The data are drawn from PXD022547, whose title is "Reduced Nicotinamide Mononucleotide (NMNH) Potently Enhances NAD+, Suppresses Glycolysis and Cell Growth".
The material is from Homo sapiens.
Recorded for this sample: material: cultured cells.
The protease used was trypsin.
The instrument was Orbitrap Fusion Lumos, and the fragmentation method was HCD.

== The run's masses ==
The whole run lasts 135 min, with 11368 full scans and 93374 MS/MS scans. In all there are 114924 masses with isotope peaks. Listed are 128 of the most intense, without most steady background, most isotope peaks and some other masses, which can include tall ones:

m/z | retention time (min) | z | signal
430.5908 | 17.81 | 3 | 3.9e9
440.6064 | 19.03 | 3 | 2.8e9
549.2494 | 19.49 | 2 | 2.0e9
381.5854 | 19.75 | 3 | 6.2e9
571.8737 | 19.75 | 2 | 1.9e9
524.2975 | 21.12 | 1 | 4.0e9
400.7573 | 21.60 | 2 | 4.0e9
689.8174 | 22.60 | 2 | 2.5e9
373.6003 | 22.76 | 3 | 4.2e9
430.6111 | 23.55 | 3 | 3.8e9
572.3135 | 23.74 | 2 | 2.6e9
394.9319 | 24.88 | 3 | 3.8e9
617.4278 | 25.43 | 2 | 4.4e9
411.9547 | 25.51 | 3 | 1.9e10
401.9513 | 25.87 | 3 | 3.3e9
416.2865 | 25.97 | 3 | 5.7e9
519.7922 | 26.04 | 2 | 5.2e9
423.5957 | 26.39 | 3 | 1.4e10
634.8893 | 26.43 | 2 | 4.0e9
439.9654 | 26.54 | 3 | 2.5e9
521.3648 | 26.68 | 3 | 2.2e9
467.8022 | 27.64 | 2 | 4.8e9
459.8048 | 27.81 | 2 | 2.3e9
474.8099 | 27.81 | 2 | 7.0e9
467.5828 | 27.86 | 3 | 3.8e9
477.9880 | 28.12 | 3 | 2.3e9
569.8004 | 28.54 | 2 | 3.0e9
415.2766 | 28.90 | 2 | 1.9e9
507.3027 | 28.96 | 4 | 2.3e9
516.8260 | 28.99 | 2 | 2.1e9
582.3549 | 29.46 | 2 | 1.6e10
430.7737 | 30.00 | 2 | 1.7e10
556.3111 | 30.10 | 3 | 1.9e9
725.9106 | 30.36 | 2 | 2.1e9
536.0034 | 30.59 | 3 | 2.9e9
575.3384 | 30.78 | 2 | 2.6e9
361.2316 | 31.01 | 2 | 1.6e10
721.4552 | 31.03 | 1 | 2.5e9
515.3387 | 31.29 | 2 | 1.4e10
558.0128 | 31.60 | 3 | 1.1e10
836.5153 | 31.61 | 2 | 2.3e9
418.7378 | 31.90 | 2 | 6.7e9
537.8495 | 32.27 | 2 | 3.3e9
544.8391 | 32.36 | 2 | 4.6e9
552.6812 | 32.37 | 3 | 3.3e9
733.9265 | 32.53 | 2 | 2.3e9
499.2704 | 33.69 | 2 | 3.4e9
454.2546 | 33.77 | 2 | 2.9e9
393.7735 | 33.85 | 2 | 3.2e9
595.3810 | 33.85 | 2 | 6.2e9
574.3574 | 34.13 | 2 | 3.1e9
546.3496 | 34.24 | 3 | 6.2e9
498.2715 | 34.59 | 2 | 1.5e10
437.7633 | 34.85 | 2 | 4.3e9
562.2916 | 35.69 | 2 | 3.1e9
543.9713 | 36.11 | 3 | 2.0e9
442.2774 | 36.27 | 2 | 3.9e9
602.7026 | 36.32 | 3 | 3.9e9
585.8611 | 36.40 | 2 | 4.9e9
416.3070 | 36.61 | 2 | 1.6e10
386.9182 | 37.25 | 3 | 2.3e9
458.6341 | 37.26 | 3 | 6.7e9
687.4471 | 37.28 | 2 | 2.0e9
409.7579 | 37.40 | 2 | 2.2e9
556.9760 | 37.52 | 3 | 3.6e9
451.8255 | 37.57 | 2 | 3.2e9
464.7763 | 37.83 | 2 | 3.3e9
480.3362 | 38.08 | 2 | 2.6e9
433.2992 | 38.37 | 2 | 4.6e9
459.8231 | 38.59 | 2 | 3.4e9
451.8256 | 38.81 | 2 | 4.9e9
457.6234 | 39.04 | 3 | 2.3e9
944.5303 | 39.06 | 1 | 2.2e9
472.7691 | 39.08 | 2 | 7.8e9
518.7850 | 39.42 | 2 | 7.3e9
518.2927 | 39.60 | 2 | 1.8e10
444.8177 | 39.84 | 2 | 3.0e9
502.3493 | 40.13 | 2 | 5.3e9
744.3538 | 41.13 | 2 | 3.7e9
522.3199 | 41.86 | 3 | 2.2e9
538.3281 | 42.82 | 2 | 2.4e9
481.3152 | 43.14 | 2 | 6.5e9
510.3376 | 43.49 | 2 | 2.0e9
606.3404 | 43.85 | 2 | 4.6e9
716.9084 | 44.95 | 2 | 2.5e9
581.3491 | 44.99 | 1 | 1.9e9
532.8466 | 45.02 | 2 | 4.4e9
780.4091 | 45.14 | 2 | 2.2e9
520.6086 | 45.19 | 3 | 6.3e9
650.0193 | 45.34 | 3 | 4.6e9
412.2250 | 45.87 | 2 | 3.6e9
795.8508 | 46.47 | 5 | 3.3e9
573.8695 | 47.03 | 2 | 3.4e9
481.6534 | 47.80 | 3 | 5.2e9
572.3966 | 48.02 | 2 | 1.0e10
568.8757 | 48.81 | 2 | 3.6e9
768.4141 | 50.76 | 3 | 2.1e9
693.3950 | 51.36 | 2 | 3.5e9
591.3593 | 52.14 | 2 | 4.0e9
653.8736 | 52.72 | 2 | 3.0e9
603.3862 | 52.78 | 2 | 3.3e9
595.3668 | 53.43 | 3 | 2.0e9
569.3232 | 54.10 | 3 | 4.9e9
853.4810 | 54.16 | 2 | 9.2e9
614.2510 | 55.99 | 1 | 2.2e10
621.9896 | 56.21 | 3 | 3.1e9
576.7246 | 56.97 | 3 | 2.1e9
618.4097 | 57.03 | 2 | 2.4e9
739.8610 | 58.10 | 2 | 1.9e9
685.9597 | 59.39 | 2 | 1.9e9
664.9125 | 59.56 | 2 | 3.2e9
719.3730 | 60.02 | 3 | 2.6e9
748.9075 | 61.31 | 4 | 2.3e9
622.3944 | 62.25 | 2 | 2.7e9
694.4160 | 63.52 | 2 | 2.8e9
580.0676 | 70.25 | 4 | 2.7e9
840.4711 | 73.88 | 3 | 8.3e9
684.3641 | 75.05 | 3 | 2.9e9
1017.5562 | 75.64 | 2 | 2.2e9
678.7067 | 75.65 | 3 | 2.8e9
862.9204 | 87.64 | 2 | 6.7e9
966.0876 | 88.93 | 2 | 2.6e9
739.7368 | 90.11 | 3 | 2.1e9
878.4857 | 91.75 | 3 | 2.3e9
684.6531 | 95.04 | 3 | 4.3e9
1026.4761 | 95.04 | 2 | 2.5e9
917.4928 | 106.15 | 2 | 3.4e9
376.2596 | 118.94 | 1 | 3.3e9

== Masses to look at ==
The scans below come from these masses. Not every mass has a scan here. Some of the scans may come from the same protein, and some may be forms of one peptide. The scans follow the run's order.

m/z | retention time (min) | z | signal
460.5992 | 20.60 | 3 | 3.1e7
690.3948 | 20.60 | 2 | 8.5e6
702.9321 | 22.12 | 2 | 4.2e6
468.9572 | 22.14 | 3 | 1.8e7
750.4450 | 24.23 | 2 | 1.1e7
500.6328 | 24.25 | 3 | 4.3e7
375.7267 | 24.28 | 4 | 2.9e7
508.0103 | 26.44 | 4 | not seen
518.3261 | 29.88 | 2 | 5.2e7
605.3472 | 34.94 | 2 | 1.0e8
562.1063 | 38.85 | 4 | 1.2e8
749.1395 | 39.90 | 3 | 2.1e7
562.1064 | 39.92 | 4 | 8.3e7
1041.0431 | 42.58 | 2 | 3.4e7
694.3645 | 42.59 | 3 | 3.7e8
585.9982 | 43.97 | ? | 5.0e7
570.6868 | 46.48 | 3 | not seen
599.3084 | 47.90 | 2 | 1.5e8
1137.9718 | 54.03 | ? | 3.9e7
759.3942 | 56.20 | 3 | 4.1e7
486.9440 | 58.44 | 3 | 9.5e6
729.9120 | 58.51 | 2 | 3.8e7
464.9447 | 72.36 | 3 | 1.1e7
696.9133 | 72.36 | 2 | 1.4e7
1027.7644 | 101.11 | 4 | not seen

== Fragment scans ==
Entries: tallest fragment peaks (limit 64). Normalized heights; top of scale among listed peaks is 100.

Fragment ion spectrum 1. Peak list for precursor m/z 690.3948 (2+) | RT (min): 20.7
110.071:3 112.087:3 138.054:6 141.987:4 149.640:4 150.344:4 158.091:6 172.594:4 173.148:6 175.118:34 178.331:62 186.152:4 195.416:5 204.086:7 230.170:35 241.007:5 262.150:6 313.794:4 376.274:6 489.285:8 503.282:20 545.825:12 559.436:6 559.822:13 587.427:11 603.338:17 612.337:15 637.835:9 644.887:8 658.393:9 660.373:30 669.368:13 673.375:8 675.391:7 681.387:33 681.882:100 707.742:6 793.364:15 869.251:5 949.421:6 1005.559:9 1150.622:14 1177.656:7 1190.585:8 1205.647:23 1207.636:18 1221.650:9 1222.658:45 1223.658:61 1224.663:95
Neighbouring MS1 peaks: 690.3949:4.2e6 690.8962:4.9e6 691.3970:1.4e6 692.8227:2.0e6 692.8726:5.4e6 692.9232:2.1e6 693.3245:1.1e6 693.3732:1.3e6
Fragment annotation:
* 112.087 = Imm-R-NH3
* 158.091 = y1-NH3+
* 175.118 = y1+
* 230.170 = cleaved tag
* 262.150 = y2+
* 489.285 = y4+
* 503.282 = b5++
* 559.436 = a1+
* 559.822 = b6++
* 587.427 = b1+
* 603.338 = b7++
* 681.387 = parent-H2O++
* 681.882 = parent-NH3++
* 793.364 = y7+
* 1005.559 = b5+
Proposed sequence: (+229.16)-K(+229.16)GSC(+57.02)NLSR (prob. 90%)

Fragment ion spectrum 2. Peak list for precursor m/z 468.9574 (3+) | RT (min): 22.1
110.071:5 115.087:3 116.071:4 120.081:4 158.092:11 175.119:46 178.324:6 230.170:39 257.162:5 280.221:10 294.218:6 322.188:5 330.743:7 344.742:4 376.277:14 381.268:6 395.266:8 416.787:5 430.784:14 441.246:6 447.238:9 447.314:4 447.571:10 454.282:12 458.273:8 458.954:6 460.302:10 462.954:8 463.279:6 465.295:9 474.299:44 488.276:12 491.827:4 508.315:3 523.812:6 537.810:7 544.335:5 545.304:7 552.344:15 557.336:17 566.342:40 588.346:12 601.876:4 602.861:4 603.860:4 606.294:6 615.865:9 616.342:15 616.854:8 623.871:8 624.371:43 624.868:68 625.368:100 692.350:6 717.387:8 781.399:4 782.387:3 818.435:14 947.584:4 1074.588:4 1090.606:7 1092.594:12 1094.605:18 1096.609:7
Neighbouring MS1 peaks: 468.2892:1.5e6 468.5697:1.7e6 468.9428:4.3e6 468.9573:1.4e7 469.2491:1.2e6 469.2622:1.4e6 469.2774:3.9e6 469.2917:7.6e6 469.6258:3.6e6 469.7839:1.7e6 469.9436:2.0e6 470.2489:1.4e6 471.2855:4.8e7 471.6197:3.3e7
Fragment annotation:
* 158.092 = y1-NH3+
* 175.119 = y1+
* 230.170 = cleaved tag
* 257.162 = y2-NH3+
* 294.218 = b1++
* 344.742 = b2++
* 395.266 = b3++
* 430.784 = b4++
* 441.246 = y4-NH3+
* 458.273 = y4+
* 462.954 = parent-H2O+++
* 463.279 = parent-NH3+++
* 465.295 = b5-H2O++
* 474.299 = b5++
* 545.304 = y5+
* 557.336 = b7-H2O++
* 566.342 = b7++
* 616.342 = y6+
* 717.387 = y7+
* 818.435 = y8+
* 947.584 = b5+
Proposed sequence: (+229.16)-K(+229.16)TTASPSVR (prob. 99%)

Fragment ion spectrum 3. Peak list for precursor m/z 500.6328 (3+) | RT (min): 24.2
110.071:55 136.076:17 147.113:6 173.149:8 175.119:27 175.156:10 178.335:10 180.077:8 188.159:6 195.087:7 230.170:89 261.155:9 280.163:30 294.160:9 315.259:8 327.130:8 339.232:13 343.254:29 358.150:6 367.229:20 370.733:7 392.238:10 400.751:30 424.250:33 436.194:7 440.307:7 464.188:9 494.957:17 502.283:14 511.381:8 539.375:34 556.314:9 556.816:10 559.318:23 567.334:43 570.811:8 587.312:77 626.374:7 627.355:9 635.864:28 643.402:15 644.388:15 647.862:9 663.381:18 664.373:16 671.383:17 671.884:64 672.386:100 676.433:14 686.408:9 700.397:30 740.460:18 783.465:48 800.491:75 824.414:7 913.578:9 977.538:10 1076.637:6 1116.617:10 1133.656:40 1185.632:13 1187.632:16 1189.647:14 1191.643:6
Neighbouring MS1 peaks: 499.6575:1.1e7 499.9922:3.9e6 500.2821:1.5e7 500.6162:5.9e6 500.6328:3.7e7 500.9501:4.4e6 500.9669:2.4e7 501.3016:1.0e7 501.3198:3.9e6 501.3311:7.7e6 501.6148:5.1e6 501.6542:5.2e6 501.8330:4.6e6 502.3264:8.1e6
Fragment annotation:
* 110.071 = Imm-H
* 136.076 = Imm-Y
* 175.119 = y1+
* 230.170 = cleaved tag
* 294.160 = b3++
* 339.232 = a1+
* 367.229 = b1+
* 392.238 = y5-NH3++
* 400.751 = y5++
* 424.250 = b2+
* 494.957 = parent-NH3+++
* 559.318 = a3+
* 567.334 = y8++
* 587.312 = b3+
* 663.381 = b8++
* 686.408 = y4-NH3+
* 700.397 = b4+
* 783.465 = y5-NH3+
* 800.491 = y5+
* 913.578 = y6+
* 1076.637 = y7+
* 1133.656 = y8+
Proposed sequence: (+229.16)-HGYIPGK(+229.16)NR (prob. 99%)

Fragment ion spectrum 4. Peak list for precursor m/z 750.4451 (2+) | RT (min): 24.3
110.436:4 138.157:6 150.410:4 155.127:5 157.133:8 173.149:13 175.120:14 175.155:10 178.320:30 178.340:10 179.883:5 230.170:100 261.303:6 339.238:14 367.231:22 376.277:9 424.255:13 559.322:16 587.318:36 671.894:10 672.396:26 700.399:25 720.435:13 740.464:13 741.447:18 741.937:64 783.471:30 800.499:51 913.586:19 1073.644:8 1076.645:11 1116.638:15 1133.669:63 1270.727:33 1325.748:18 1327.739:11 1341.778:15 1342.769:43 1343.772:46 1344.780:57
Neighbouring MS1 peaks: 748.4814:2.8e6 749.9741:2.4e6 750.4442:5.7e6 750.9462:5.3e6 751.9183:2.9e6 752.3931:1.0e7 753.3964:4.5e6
Same neutral mass as scan 3, at another charge and at about the same time. Shared peaks include scan 3's b2+, b3+, b4+, y1+, y5+, y6+, y7+ and y8+.
Fragment annotation:
* 175.120 = y1+
* 230.170 = cleaved tag
* 339.238 = a1+
* 367.231 = b1+
* 424.255 = b2+
* 559.322 = a3+
* 587.318 = b3+
* 700.399 = b4+
* 741.447 = parent-H2O++
* 741.937 = parent-NH3++
* 783.471 = y5-NH3+
* 800.499 = y5+
* 913.586 = y6+
* 1076.645 = y7+
* 1116.638 = y8-NH3+
* 1133.669 = y8+
Proposed sequence: (+229.16)-HGYIPGK(+229.16)NR (prob. 99%)

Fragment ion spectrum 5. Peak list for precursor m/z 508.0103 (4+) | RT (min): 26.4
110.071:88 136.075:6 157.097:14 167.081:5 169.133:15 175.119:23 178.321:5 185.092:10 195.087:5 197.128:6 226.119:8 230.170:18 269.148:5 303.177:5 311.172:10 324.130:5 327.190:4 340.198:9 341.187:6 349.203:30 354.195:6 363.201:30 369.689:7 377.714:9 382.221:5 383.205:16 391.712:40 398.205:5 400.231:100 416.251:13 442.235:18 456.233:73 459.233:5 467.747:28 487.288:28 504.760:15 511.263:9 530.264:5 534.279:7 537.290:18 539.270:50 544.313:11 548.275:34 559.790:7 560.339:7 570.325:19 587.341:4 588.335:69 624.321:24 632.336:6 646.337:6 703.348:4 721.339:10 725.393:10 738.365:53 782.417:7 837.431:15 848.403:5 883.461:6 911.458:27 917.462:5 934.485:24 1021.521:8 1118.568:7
Fragment annotation:
* 110.071 = Imm-H
* 157.097 = int(PS-CO)
* 167.081 = int(PS-H2O)
* 169.133 = int(PV-CO)
* 175.119 = y1+
* 185.092 = int(PS)
* 195.087 = int(HG)
* 197.128 = int(PV)
* 226.119 = int(PQ)
* 230.170 = cleaved tag
* 269.148 = y4++
* 303.177 = y2+
* 311.172 = int(PVN)
* 324.130 = int(HGE)
* 354.195 = b4-H2O++
* 363.201 = b4++
* 369.689 = y6++
* 382.221 = y3-H2O+
* 383.205 = y3-NH3+
* 391.712 = b5++
* 398.205 = int(SPVN)
* 400.231 = y3+
* 416.251 = b1+
* 456.233 = b6++
* 459.233 = y8-NH3++
* 467.747 = y8++
* 487.288 = b2+
* 504.760 = b7++
* 511.263 = y9++
* 537.290 = y4+
* 539.270 = b8-H2O++
* 548.275 = b8++
* 559.790 = y10++
* 560.339 = a3+
* 570.325 = b3-H2O+
* 588.335 = b3+
* 624.321 = y5+
* 646.337 = b10++
* 725.393 = b4+
* 738.365 = y6+
* 782.417 = b5+
* 837.431 = y7+
* 883.461 = a6+
* 911.458 = b6+
* 917.462 = y8-NH3+
* 934.485 = y8+
* 1021.521 = y9+
* 1118.568 = y10+
Proposed sequence: (+229.16)-WATHGEPSPVNSHPQR (prob. 99%)

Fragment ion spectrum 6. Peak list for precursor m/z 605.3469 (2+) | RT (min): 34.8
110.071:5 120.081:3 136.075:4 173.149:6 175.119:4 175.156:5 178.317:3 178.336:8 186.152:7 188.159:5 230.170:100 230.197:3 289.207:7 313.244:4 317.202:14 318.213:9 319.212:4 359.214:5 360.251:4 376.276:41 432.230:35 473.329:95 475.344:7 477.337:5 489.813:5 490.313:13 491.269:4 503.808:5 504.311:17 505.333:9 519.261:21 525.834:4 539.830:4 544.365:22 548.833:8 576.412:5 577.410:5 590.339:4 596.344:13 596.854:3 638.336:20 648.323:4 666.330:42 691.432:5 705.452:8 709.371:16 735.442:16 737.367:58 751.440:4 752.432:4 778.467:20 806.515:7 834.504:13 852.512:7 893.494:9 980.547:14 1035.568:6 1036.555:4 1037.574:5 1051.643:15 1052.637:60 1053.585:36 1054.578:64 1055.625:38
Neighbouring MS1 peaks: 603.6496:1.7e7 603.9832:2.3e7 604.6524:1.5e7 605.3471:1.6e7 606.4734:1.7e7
Fragment annotation:
* 120.081 = Imm-F
* 230.170 = cleaved tag
* 289.207 = a1+
* 317.202 = b1+
* 376.276 = y1+
* 432.230 = b2+
* 473.329 = y2+
* 491.269 = a3+
* 519.261 = b3+
* 544.365 = y3+
* 596.344 = parent-H2O++
* 638.336 = a4+
* 648.323 = b4-H2O+
* 666.330 = b4+
* 691.432 = y4+
* 709.371 = a5+
* 737.367 = b5+
* 778.467 = y5+
* 893.494 = y6+
Proposed sequence: (+229.16)-SDSFAPK(+229.16) (prob. 99%)

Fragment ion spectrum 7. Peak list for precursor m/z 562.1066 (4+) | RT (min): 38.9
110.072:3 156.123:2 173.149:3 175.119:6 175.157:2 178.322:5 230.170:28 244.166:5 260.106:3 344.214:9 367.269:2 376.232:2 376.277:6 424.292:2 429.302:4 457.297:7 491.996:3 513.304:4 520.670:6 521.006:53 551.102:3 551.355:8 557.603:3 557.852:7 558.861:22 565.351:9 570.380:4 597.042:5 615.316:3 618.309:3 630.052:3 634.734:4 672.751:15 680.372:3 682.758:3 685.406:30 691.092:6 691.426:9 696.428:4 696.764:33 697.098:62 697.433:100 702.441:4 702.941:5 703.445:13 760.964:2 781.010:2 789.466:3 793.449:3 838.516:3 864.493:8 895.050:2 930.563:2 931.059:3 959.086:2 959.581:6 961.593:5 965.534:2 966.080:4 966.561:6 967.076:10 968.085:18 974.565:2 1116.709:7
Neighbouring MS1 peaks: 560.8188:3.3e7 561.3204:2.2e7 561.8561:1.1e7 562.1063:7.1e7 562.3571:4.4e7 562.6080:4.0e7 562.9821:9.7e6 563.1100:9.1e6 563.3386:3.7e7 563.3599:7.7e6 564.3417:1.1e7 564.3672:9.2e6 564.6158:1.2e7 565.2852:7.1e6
Fragment annotation:
* 230.170 = cleaved tag
* 344.214 = b1+
* 367.269 = y2++
* 376.277 = y1+
* 424.292 = y3++
* 429.302 = a2+
* 457.297 = b2+
* 491.996 = y7+++
* 521.006 = y8+++
* 557.603 = parent-H2O++++
* 557.852 = parent-NH3++++
* 558.861 = y6++
* 565.351 = b6++
* 570.380 = b3+
* 597.042 = y10+++
* 634.734 = y11+++
* 685.406 = b4+
* 781.010 = y8++
* 838.516 = y9++
* 895.050 = y10++
* 1116.709 = y6+
Proposed sequence: (+229.16)-NILDSK(+229.16)PTANK(+229.16)K(+229.16) (prob. 99%)

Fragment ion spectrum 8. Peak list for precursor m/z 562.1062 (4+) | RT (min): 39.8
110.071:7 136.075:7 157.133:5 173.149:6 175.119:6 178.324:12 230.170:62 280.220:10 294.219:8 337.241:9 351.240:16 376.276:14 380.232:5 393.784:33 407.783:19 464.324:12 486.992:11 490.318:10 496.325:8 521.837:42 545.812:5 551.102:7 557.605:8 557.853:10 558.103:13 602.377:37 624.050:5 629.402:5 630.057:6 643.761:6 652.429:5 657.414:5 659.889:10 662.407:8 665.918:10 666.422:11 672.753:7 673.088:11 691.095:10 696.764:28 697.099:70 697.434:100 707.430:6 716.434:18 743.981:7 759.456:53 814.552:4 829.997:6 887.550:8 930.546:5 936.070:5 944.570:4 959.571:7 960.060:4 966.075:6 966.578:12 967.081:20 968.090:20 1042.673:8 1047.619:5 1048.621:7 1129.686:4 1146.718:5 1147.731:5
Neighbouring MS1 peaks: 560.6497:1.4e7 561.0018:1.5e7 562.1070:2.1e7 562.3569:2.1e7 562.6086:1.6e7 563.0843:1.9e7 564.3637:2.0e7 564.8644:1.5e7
Fragment annotation:
* 230.170 = cleaved tag
* 294.219 = b1++
* 351.240 = b2++
* 376.276 = y1+
* 380.232 = y5++
* 407.783 = b3++
* 464.324 = b4++
* 490.318 = y2+
* 496.325 = b7+++
* 521.837 = b5++
* 557.605 = parent-H2O++++
* 557.853 = parent-NH3++++
* 558.103 = parent-NH3++++ isotope
* 602.377 = y7++
* 624.050 = b11+++
* 659.889 = y8++
* 662.407 = y4+
* 707.430 = y9-H2O++
* 716.434 = y9++
* 743.981 = b7++
* 759.456 = y5+
* 814.552 = b3+
* 829.997 = y11++
* 1042.673 = b5+
* 1129.686 = b6+
Proposed sequence: (+229.16)-K(+229.16)NILDSK(+229.16)PTANK(+229.16) (prob. 99%)

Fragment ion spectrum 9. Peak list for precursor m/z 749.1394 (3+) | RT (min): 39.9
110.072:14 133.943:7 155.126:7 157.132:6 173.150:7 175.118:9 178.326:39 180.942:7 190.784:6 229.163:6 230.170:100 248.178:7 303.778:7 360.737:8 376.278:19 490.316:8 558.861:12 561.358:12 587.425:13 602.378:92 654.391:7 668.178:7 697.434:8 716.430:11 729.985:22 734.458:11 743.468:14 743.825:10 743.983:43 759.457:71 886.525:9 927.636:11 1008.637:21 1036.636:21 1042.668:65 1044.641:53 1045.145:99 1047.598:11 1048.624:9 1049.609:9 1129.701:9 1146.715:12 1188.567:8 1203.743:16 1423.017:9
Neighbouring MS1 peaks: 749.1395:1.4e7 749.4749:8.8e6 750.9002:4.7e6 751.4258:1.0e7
Same neutral mass as scan 8, at another charge and at about the same time. The peaks in common include scan 8's b5+, b6+, b7++, y1+, y2+, y5+, y7++ and y9++.
Fragment annotation:
* 230.170 = cleaved tag
* 376.278 = y1+
* 490.316 = y2+
* 558.861 = y6++
* 561.358 = y3+
* 587.425 = b1+
* 602.378 = y7++
* 716.430 = y9++
* 743.468 = parent-NH3+++
* 743.983 = b7++
* 759.457 = y5+
* 927.636 = b4+
* 1042.668 = b5+
* 1129.701 = b6+
* 1203.743 = y7+
Proposed sequence: (+229.16)-K(+229.16)NILDSK(+229.16)PTANK(+229.16) (prob. 99%)

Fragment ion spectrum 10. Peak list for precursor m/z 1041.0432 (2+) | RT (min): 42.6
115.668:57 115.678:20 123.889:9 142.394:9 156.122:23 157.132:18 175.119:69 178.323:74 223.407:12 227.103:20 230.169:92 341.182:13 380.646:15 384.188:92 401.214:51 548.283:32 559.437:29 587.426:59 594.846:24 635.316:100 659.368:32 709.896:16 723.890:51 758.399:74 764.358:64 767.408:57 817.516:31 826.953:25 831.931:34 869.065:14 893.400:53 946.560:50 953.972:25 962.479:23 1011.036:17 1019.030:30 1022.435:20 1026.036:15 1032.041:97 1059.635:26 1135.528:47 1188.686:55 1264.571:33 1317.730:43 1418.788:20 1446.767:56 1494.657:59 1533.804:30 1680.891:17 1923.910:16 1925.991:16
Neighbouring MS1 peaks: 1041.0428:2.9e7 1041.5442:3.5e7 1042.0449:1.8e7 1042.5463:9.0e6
Fragment annotation:
* 175.119 = y1+
* 227.103 = int(PE)
* 230.169 = cleaved tag
* 384.188 = y3-NH3+
* 401.214 = y3+
* 548.283 = y4+
* 559.437 = a1+
* 587.426 = b1+
* 594.846 = b6++
* 635.316 = y5+
* 659.368 = b7++
* 723.890 = b8++
* 758.399 = b9-H2O++
* 764.358 = y6+
* 767.408 = b9++
* 817.516 = b3+
* 831.931 = b10-H2O++
* 893.400 = y7+
* 946.560 = b4+
* 1022.435 = y8+
* 1032.041 = parent-H2O++
* 1059.635 = b5+
* 1135.528 = y9+
* 1188.686 = b6+
* 1264.571 = y10+
* 1317.730 = b7+
* 1446.767 = b8+
* 1494.657 = y12+
* 1533.804 = b9+
* 1680.891 = b10+
Proposed sequence: (+229.16)-K(+229.16)TEELEEESFPER (prob. 99%)

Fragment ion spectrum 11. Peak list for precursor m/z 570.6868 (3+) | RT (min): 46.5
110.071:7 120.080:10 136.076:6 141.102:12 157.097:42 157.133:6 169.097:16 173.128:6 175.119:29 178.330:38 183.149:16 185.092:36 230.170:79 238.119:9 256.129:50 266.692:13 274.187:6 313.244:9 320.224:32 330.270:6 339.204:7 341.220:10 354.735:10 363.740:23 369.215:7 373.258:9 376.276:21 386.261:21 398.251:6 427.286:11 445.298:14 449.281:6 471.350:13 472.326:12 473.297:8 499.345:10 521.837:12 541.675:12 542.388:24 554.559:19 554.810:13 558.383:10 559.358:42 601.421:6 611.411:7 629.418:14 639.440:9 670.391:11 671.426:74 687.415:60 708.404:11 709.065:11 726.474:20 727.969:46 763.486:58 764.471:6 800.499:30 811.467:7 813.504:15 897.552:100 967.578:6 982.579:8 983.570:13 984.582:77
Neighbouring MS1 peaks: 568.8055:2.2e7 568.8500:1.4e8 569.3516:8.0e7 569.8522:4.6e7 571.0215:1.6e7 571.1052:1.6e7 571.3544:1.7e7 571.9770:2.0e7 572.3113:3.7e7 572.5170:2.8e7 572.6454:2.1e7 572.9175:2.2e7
Fragment annotation:
* 141.102 = int(PA-CO)
* 157.097 = a2+
* 169.097 = int(PA)
* 175.119 = y1+
* 185.092 = b2+
* 230.170 = cleaved tag
* 238.119 = b3-H2O+
* 256.129 = b3+
* 274.187 = y2+
* 339.204 = int(PLQ)
* 341.220 = a4+
* 354.735 = b5-H2O++
* 363.740 = b5++
* 369.215 = b4+
* 373.258 = y3+
* 398.251 = b6-H2O++
* 427.286 = int(K(+229.16)S-H2O)
* 445.298 = int(K(+229.16)S)
* 449.281 = y8++
* 471.350 = int(LK(+229.16))
* 472.326 = y4+
* 541.675 = y13+++
* 542.388 = int(ALK(+229.16))
* 558.383 = int(LK(+229.16)S)
* 559.358 = y5+
* 629.418 = int(ALK(+229.16)S)
* 639.440 = int(PALK(+229.16))
* 670.391 = y6-NH3+
* 671.426 = y10++
* 687.415 = y6+
* 726.474 = b5+
* 727.969 = y11++
* 763.486 = y12++
* 800.499 = y7+
* 813.504 = b6+
* 897.552 = y8+
* 984.582 = y9+
Proposed sequence: SPALK(+229.16)SPLQSVVVR (prob. 99%)

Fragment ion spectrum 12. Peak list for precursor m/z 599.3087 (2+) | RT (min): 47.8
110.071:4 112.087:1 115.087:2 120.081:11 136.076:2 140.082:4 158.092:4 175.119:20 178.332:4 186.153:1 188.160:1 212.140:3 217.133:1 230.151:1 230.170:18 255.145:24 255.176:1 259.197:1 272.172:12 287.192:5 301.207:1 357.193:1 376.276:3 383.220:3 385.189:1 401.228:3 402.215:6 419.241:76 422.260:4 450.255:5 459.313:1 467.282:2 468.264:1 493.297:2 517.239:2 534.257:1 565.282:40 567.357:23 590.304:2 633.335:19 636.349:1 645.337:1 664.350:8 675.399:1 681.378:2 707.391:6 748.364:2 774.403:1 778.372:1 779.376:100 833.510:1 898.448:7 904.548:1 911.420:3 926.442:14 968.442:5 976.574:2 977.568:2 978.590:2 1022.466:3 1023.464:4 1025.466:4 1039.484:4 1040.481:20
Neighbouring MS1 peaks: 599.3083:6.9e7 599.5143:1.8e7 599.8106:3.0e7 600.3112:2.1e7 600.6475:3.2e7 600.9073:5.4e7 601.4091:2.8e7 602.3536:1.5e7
Fragment annotation:
* 112.087 = Imm-R-NH3
* 120.081 = Imm-F
* 136.076 = Imm-Y
* 158.092 = y1-NH3+
* 175.119 = y1+
* 230.170 = cleaved tag
* 255.145 = y2-NH3+
* 259.197 = a1+
* 272.172 = y2+
* 287.192 = b1+
* 401.228 = y3-H2O+
* 402.215 = y3-NH3+
* 419.241 = y3+
* 422.260 = a2+
* 450.255 = b2+
* 517.239 = y4-NH3+
* 565.282 = b3+
* 590.304 = parent-H2O++
* 633.335 = y5+
* 664.350 = b4+
* 748.364 = y6+
* 779.376 = b5+
* 898.448 = a6+
* 911.420 = y7+
* 926.442 = b6+
Proposed sequence: (+229.16)-GYDVDFPR (prob. 99%)

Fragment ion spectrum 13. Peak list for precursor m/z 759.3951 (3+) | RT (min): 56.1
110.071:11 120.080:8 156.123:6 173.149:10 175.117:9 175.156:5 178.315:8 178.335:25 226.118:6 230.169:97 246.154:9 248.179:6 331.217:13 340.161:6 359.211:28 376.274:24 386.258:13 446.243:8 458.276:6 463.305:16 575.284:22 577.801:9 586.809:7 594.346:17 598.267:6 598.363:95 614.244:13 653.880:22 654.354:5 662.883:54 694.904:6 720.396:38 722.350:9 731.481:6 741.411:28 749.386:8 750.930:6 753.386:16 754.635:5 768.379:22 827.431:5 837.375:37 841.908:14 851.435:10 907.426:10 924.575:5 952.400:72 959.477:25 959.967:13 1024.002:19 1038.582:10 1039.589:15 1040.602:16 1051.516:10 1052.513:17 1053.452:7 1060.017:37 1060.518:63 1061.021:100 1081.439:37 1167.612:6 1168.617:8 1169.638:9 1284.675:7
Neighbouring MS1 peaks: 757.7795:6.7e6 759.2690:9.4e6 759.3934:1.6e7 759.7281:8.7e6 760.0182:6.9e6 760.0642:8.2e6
Fragment annotation:
* 120.080 = Imm-F
* 230.169 = cleaved tag
* 331.217 = a1+
* 359.211 = b1+
* 376.274 = y1+
* 446.243 = b2+
* 463.305 = y2+
* 575.284 = b3+
* 594.346 = y3+
* 598.363 = y6++
* 653.880 = y7-H2O++
* 662.883 = y7++
* 720.396 = y8++
* 722.350 = b4+
* 741.411 = y4+
* 753.386 = parent-H2O+++
* 768.379 = b9++
* 837.375 = b5+
* 841.908 = b10++
* 851.435 = y10++
* 907.426 = b11++
* 952.400 = b6+
* 959.477 = y12++
* 1053.452 = a7+
* 1081.439 = b7+
Proposed sequence: (+229.16)-ESEFDDEPK(+229.16)FMSK(+229.16) (prob. 99%)

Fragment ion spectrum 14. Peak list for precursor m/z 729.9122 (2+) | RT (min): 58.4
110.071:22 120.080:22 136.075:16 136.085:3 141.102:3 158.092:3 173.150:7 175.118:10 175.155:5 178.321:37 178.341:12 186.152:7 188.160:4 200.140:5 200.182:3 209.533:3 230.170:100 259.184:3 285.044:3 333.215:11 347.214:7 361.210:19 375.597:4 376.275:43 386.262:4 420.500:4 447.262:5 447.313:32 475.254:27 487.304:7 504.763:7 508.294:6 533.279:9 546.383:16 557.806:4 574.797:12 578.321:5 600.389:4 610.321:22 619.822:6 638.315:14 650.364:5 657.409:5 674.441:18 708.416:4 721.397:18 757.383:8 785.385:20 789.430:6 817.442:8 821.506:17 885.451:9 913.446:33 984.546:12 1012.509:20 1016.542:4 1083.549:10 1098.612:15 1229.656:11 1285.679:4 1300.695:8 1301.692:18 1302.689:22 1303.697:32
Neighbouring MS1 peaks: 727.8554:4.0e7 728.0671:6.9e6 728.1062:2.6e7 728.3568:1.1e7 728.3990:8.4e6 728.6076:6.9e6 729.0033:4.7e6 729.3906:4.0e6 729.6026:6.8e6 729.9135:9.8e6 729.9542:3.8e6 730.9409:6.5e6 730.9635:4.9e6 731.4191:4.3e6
Fragment annotation:
* 120.080 = Imm-F
* 136.075 = Imm-Y
* 230.170 = cleaved tag
* 333.215 = a1+
* 361.210 = b1+
* 376.275 = y1+
* 447.262 = a2+
* 447.313 = y2+
* 475.254 = b2+
* 546.383 = y3+
* 610.321 = a3+
* 638.315 = b3+
* 657.409 = y4-NH3+
* 674.441 = y4+
* 721.397 = parent-NH3++
* 785.385 = b4+
* 821.506 = y5+
* 885.451 = a5+
* 913.446 = b5+
* 1012.509 = b6+
* 1083.549 = b7+
* 1098.612 = y7+
Proposed sequence: (+229.16)-MNYFQVAK(+229.16) (prob. 99%)

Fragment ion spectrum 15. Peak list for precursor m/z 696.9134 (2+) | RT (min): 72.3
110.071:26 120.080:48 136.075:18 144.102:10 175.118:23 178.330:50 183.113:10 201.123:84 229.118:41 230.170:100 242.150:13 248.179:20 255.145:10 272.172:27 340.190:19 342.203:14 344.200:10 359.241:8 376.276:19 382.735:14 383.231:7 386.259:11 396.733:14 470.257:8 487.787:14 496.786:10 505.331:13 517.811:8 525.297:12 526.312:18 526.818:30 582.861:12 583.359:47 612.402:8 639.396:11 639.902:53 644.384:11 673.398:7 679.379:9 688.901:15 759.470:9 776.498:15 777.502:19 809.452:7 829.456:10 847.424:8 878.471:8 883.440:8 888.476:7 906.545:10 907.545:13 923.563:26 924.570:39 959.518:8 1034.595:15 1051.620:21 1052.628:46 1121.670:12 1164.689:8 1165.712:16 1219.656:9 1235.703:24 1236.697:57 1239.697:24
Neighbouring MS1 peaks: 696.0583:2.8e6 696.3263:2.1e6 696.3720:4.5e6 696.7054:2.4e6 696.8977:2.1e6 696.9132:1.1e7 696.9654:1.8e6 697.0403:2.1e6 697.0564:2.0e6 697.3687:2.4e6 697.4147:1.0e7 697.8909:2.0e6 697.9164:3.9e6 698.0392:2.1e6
Fragment annotation:
* 120.080 = Imm-F
* 175.118 = y1+
* 201.123 = a2+
* 229.118 = b2+
* 230.170 = cleaved tag
* 255.145 = y2-NH3+
* 272.172 = y2+
* 342.203 = b3+
* 470.257 = b4+
* 517.811 = y6-NH3++
* 526.312 = y6++
* 582.861 = y7++
* 612.402 = y3-NH3+
* 639.396 = y8++
* 759.470 = y4-NH3+
* 776.498 = y4+
* 906.545 = y5-NH3+
* 923.563 = y5+
* 1034.595 = y6-NH3+
* 1051.620 = y6+
* 1121.670 = b7+
* 1164.689 = y7+
Proposed sequence: DLLQFFK(+229.16)PR (prob. 99%)

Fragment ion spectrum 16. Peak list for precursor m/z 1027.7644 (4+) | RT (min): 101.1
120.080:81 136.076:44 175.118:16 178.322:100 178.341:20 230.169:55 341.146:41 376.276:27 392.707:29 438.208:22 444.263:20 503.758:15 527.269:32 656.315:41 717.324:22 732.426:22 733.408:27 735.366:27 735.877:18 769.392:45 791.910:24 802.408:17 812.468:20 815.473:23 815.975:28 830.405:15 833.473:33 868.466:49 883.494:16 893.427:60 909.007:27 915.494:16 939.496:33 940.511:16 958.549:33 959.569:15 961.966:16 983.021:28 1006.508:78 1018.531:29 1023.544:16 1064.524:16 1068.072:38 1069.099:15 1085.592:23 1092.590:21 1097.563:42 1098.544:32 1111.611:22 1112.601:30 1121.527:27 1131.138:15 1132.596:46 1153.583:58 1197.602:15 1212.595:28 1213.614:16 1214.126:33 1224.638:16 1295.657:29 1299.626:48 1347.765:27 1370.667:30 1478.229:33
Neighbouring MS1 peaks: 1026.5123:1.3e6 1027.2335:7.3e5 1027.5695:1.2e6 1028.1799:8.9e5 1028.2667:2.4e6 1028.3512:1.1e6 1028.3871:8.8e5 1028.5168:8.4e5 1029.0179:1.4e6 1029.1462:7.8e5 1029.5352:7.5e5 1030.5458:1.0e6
Fragment annotation:
* 120.080 = Imm-F
* 136.076 = Imm-Y
* 175.118 = y1+
* 230.169 = cleaved tag
* 444.263 = b2+
* 527.269 = y4+
* 656.315 = y5+
* 769.392 = y6+
* 812.468 = int(PVEEK(+229.16))
* 868.466 = y7+
* 893.427 = b6+
* 939.496 = y8+
* 983.021 = b13++
* 1006.508 = b7+
* 1018.531 = b14++
* 1068.072 = b15++
* 1097.563 = y10+
* 1132.596 = b16++
* 1153.583 = b8+
* 1212.595 = y11+
* 1214.126 = b17++
* 1295.657 = b18++
* 1299.626 = y12+
* 1370.667 = y13+
Proposed sequence: (+229.16)-VDSTTC(+57.02)LFPVEEK(+229.16)AVEYYFASDASAVIEHTNR picked at isotope +1 (prob. 99%)

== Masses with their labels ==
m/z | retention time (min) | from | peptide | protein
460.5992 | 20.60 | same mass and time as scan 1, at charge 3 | (+229.16)-K(+229.16)GSC(+57.02)NLSR | GFPT1
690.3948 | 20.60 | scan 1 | (+229.16)-K(+229.16)GSC(+57.02)NLSR | GFPT1
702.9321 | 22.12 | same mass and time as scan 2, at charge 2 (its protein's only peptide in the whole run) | (+229.16)-K(+229.16)TTASPSVR | RABGAP1 (rests on one peptide)
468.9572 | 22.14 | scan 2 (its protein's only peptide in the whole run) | (+229.16)-K(+229.16)TTASPSVR | RABGAP1 (rests on one peptide)
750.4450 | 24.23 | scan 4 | (+229.16)-HGYIPGK(+229.16)NR | CORO1C
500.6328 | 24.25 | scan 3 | (+229.16)-HGYIPGK(+229.16)NR | CORO1C
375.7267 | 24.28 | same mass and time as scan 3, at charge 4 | (+229.16)-HGYIPGK(+229.16)NR | CORO1C
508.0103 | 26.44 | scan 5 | (+229.16)-WATHGEPSPVNSHPQR | GFPT1
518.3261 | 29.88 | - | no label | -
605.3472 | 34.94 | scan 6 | (+229.16)-SDSFAPK(+229.16) | THRAP3
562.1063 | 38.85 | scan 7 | (+229.16)-NILDSK(+229.16)PTANK(+229.16)K(+229.16) | CORO1C
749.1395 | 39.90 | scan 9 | (+229.16)-K(+229.16)NILDSK(+229.16)PTANK(+229.16) | CORO1C
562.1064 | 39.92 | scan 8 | (+229.16)-K(+229.16)NILDSK(+229.16)PTANK(+229.16) | CORO1C
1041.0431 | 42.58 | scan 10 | (+229.16)-K(+229.16)TEELEEESFPER | THRAP3
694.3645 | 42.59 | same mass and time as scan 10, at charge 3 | (+229.16)-K(+229.16)TEELEEESFPER | THRAP3
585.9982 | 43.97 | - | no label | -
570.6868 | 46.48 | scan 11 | SPALK(+229.16)SPLQSVVVR | THRAP3
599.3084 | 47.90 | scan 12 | (+229.16)-GYDVDFPR | GFPT1 (or a close relative)
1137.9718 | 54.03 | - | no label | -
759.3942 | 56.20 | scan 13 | (+229.16)-ESEFDDEPK(+229.16)FMSK(+229.16) | THRAP3
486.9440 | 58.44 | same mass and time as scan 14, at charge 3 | (+229.16)-MNYFQVAK(+229.16) | USP7
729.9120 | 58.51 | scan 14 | (+229.16)-MNYFQVAK(+229.16) | USP7
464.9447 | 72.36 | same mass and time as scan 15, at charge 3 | DLLQFFK(+229.16)PR | USP7
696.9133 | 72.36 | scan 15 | DLLQFFK(+229.16)PR | USP7
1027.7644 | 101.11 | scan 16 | (+229.16)-VDSTTC(+57.02)LFPVEEK(+229.16)AVEYYFASDASAVIEHTNR picked at isotope +1 | GFPT1

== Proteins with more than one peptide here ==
- Scans 1, 5, 12 and 16: 4 peptides of Glutamine--fructose-6-phosphate aminotransferase [isomerizing] 1 (GFPT1, Q06210). These scans cover residues 96-111, 251-290 and 683-690 of its 699 residues. 1 of the peptides could also come from a close relative.
- Scans 3, 4, 7, 8 and 9: 3 peptides of Coronin-1C (CORO1C, Q9ULV4). These scans cover residues 392-400 and 407-419 of its 474 residues.
- Scans 6, 10, 11 and 13: 4 peptides of Thyroid hormone receptor-associated protein 3 (THRAP3, Q9Y2W1). These scans cover residues 248-261, 390-396, 443-455 and 486-498 of its 955 residues.
- Scans 14 and 15: 2 peptides of Ubiquitin carboxyl-terminal hydrolase 7 (USP7, Q93009). These scans cover residues 817-824 and 863-871 of its 1102 residues.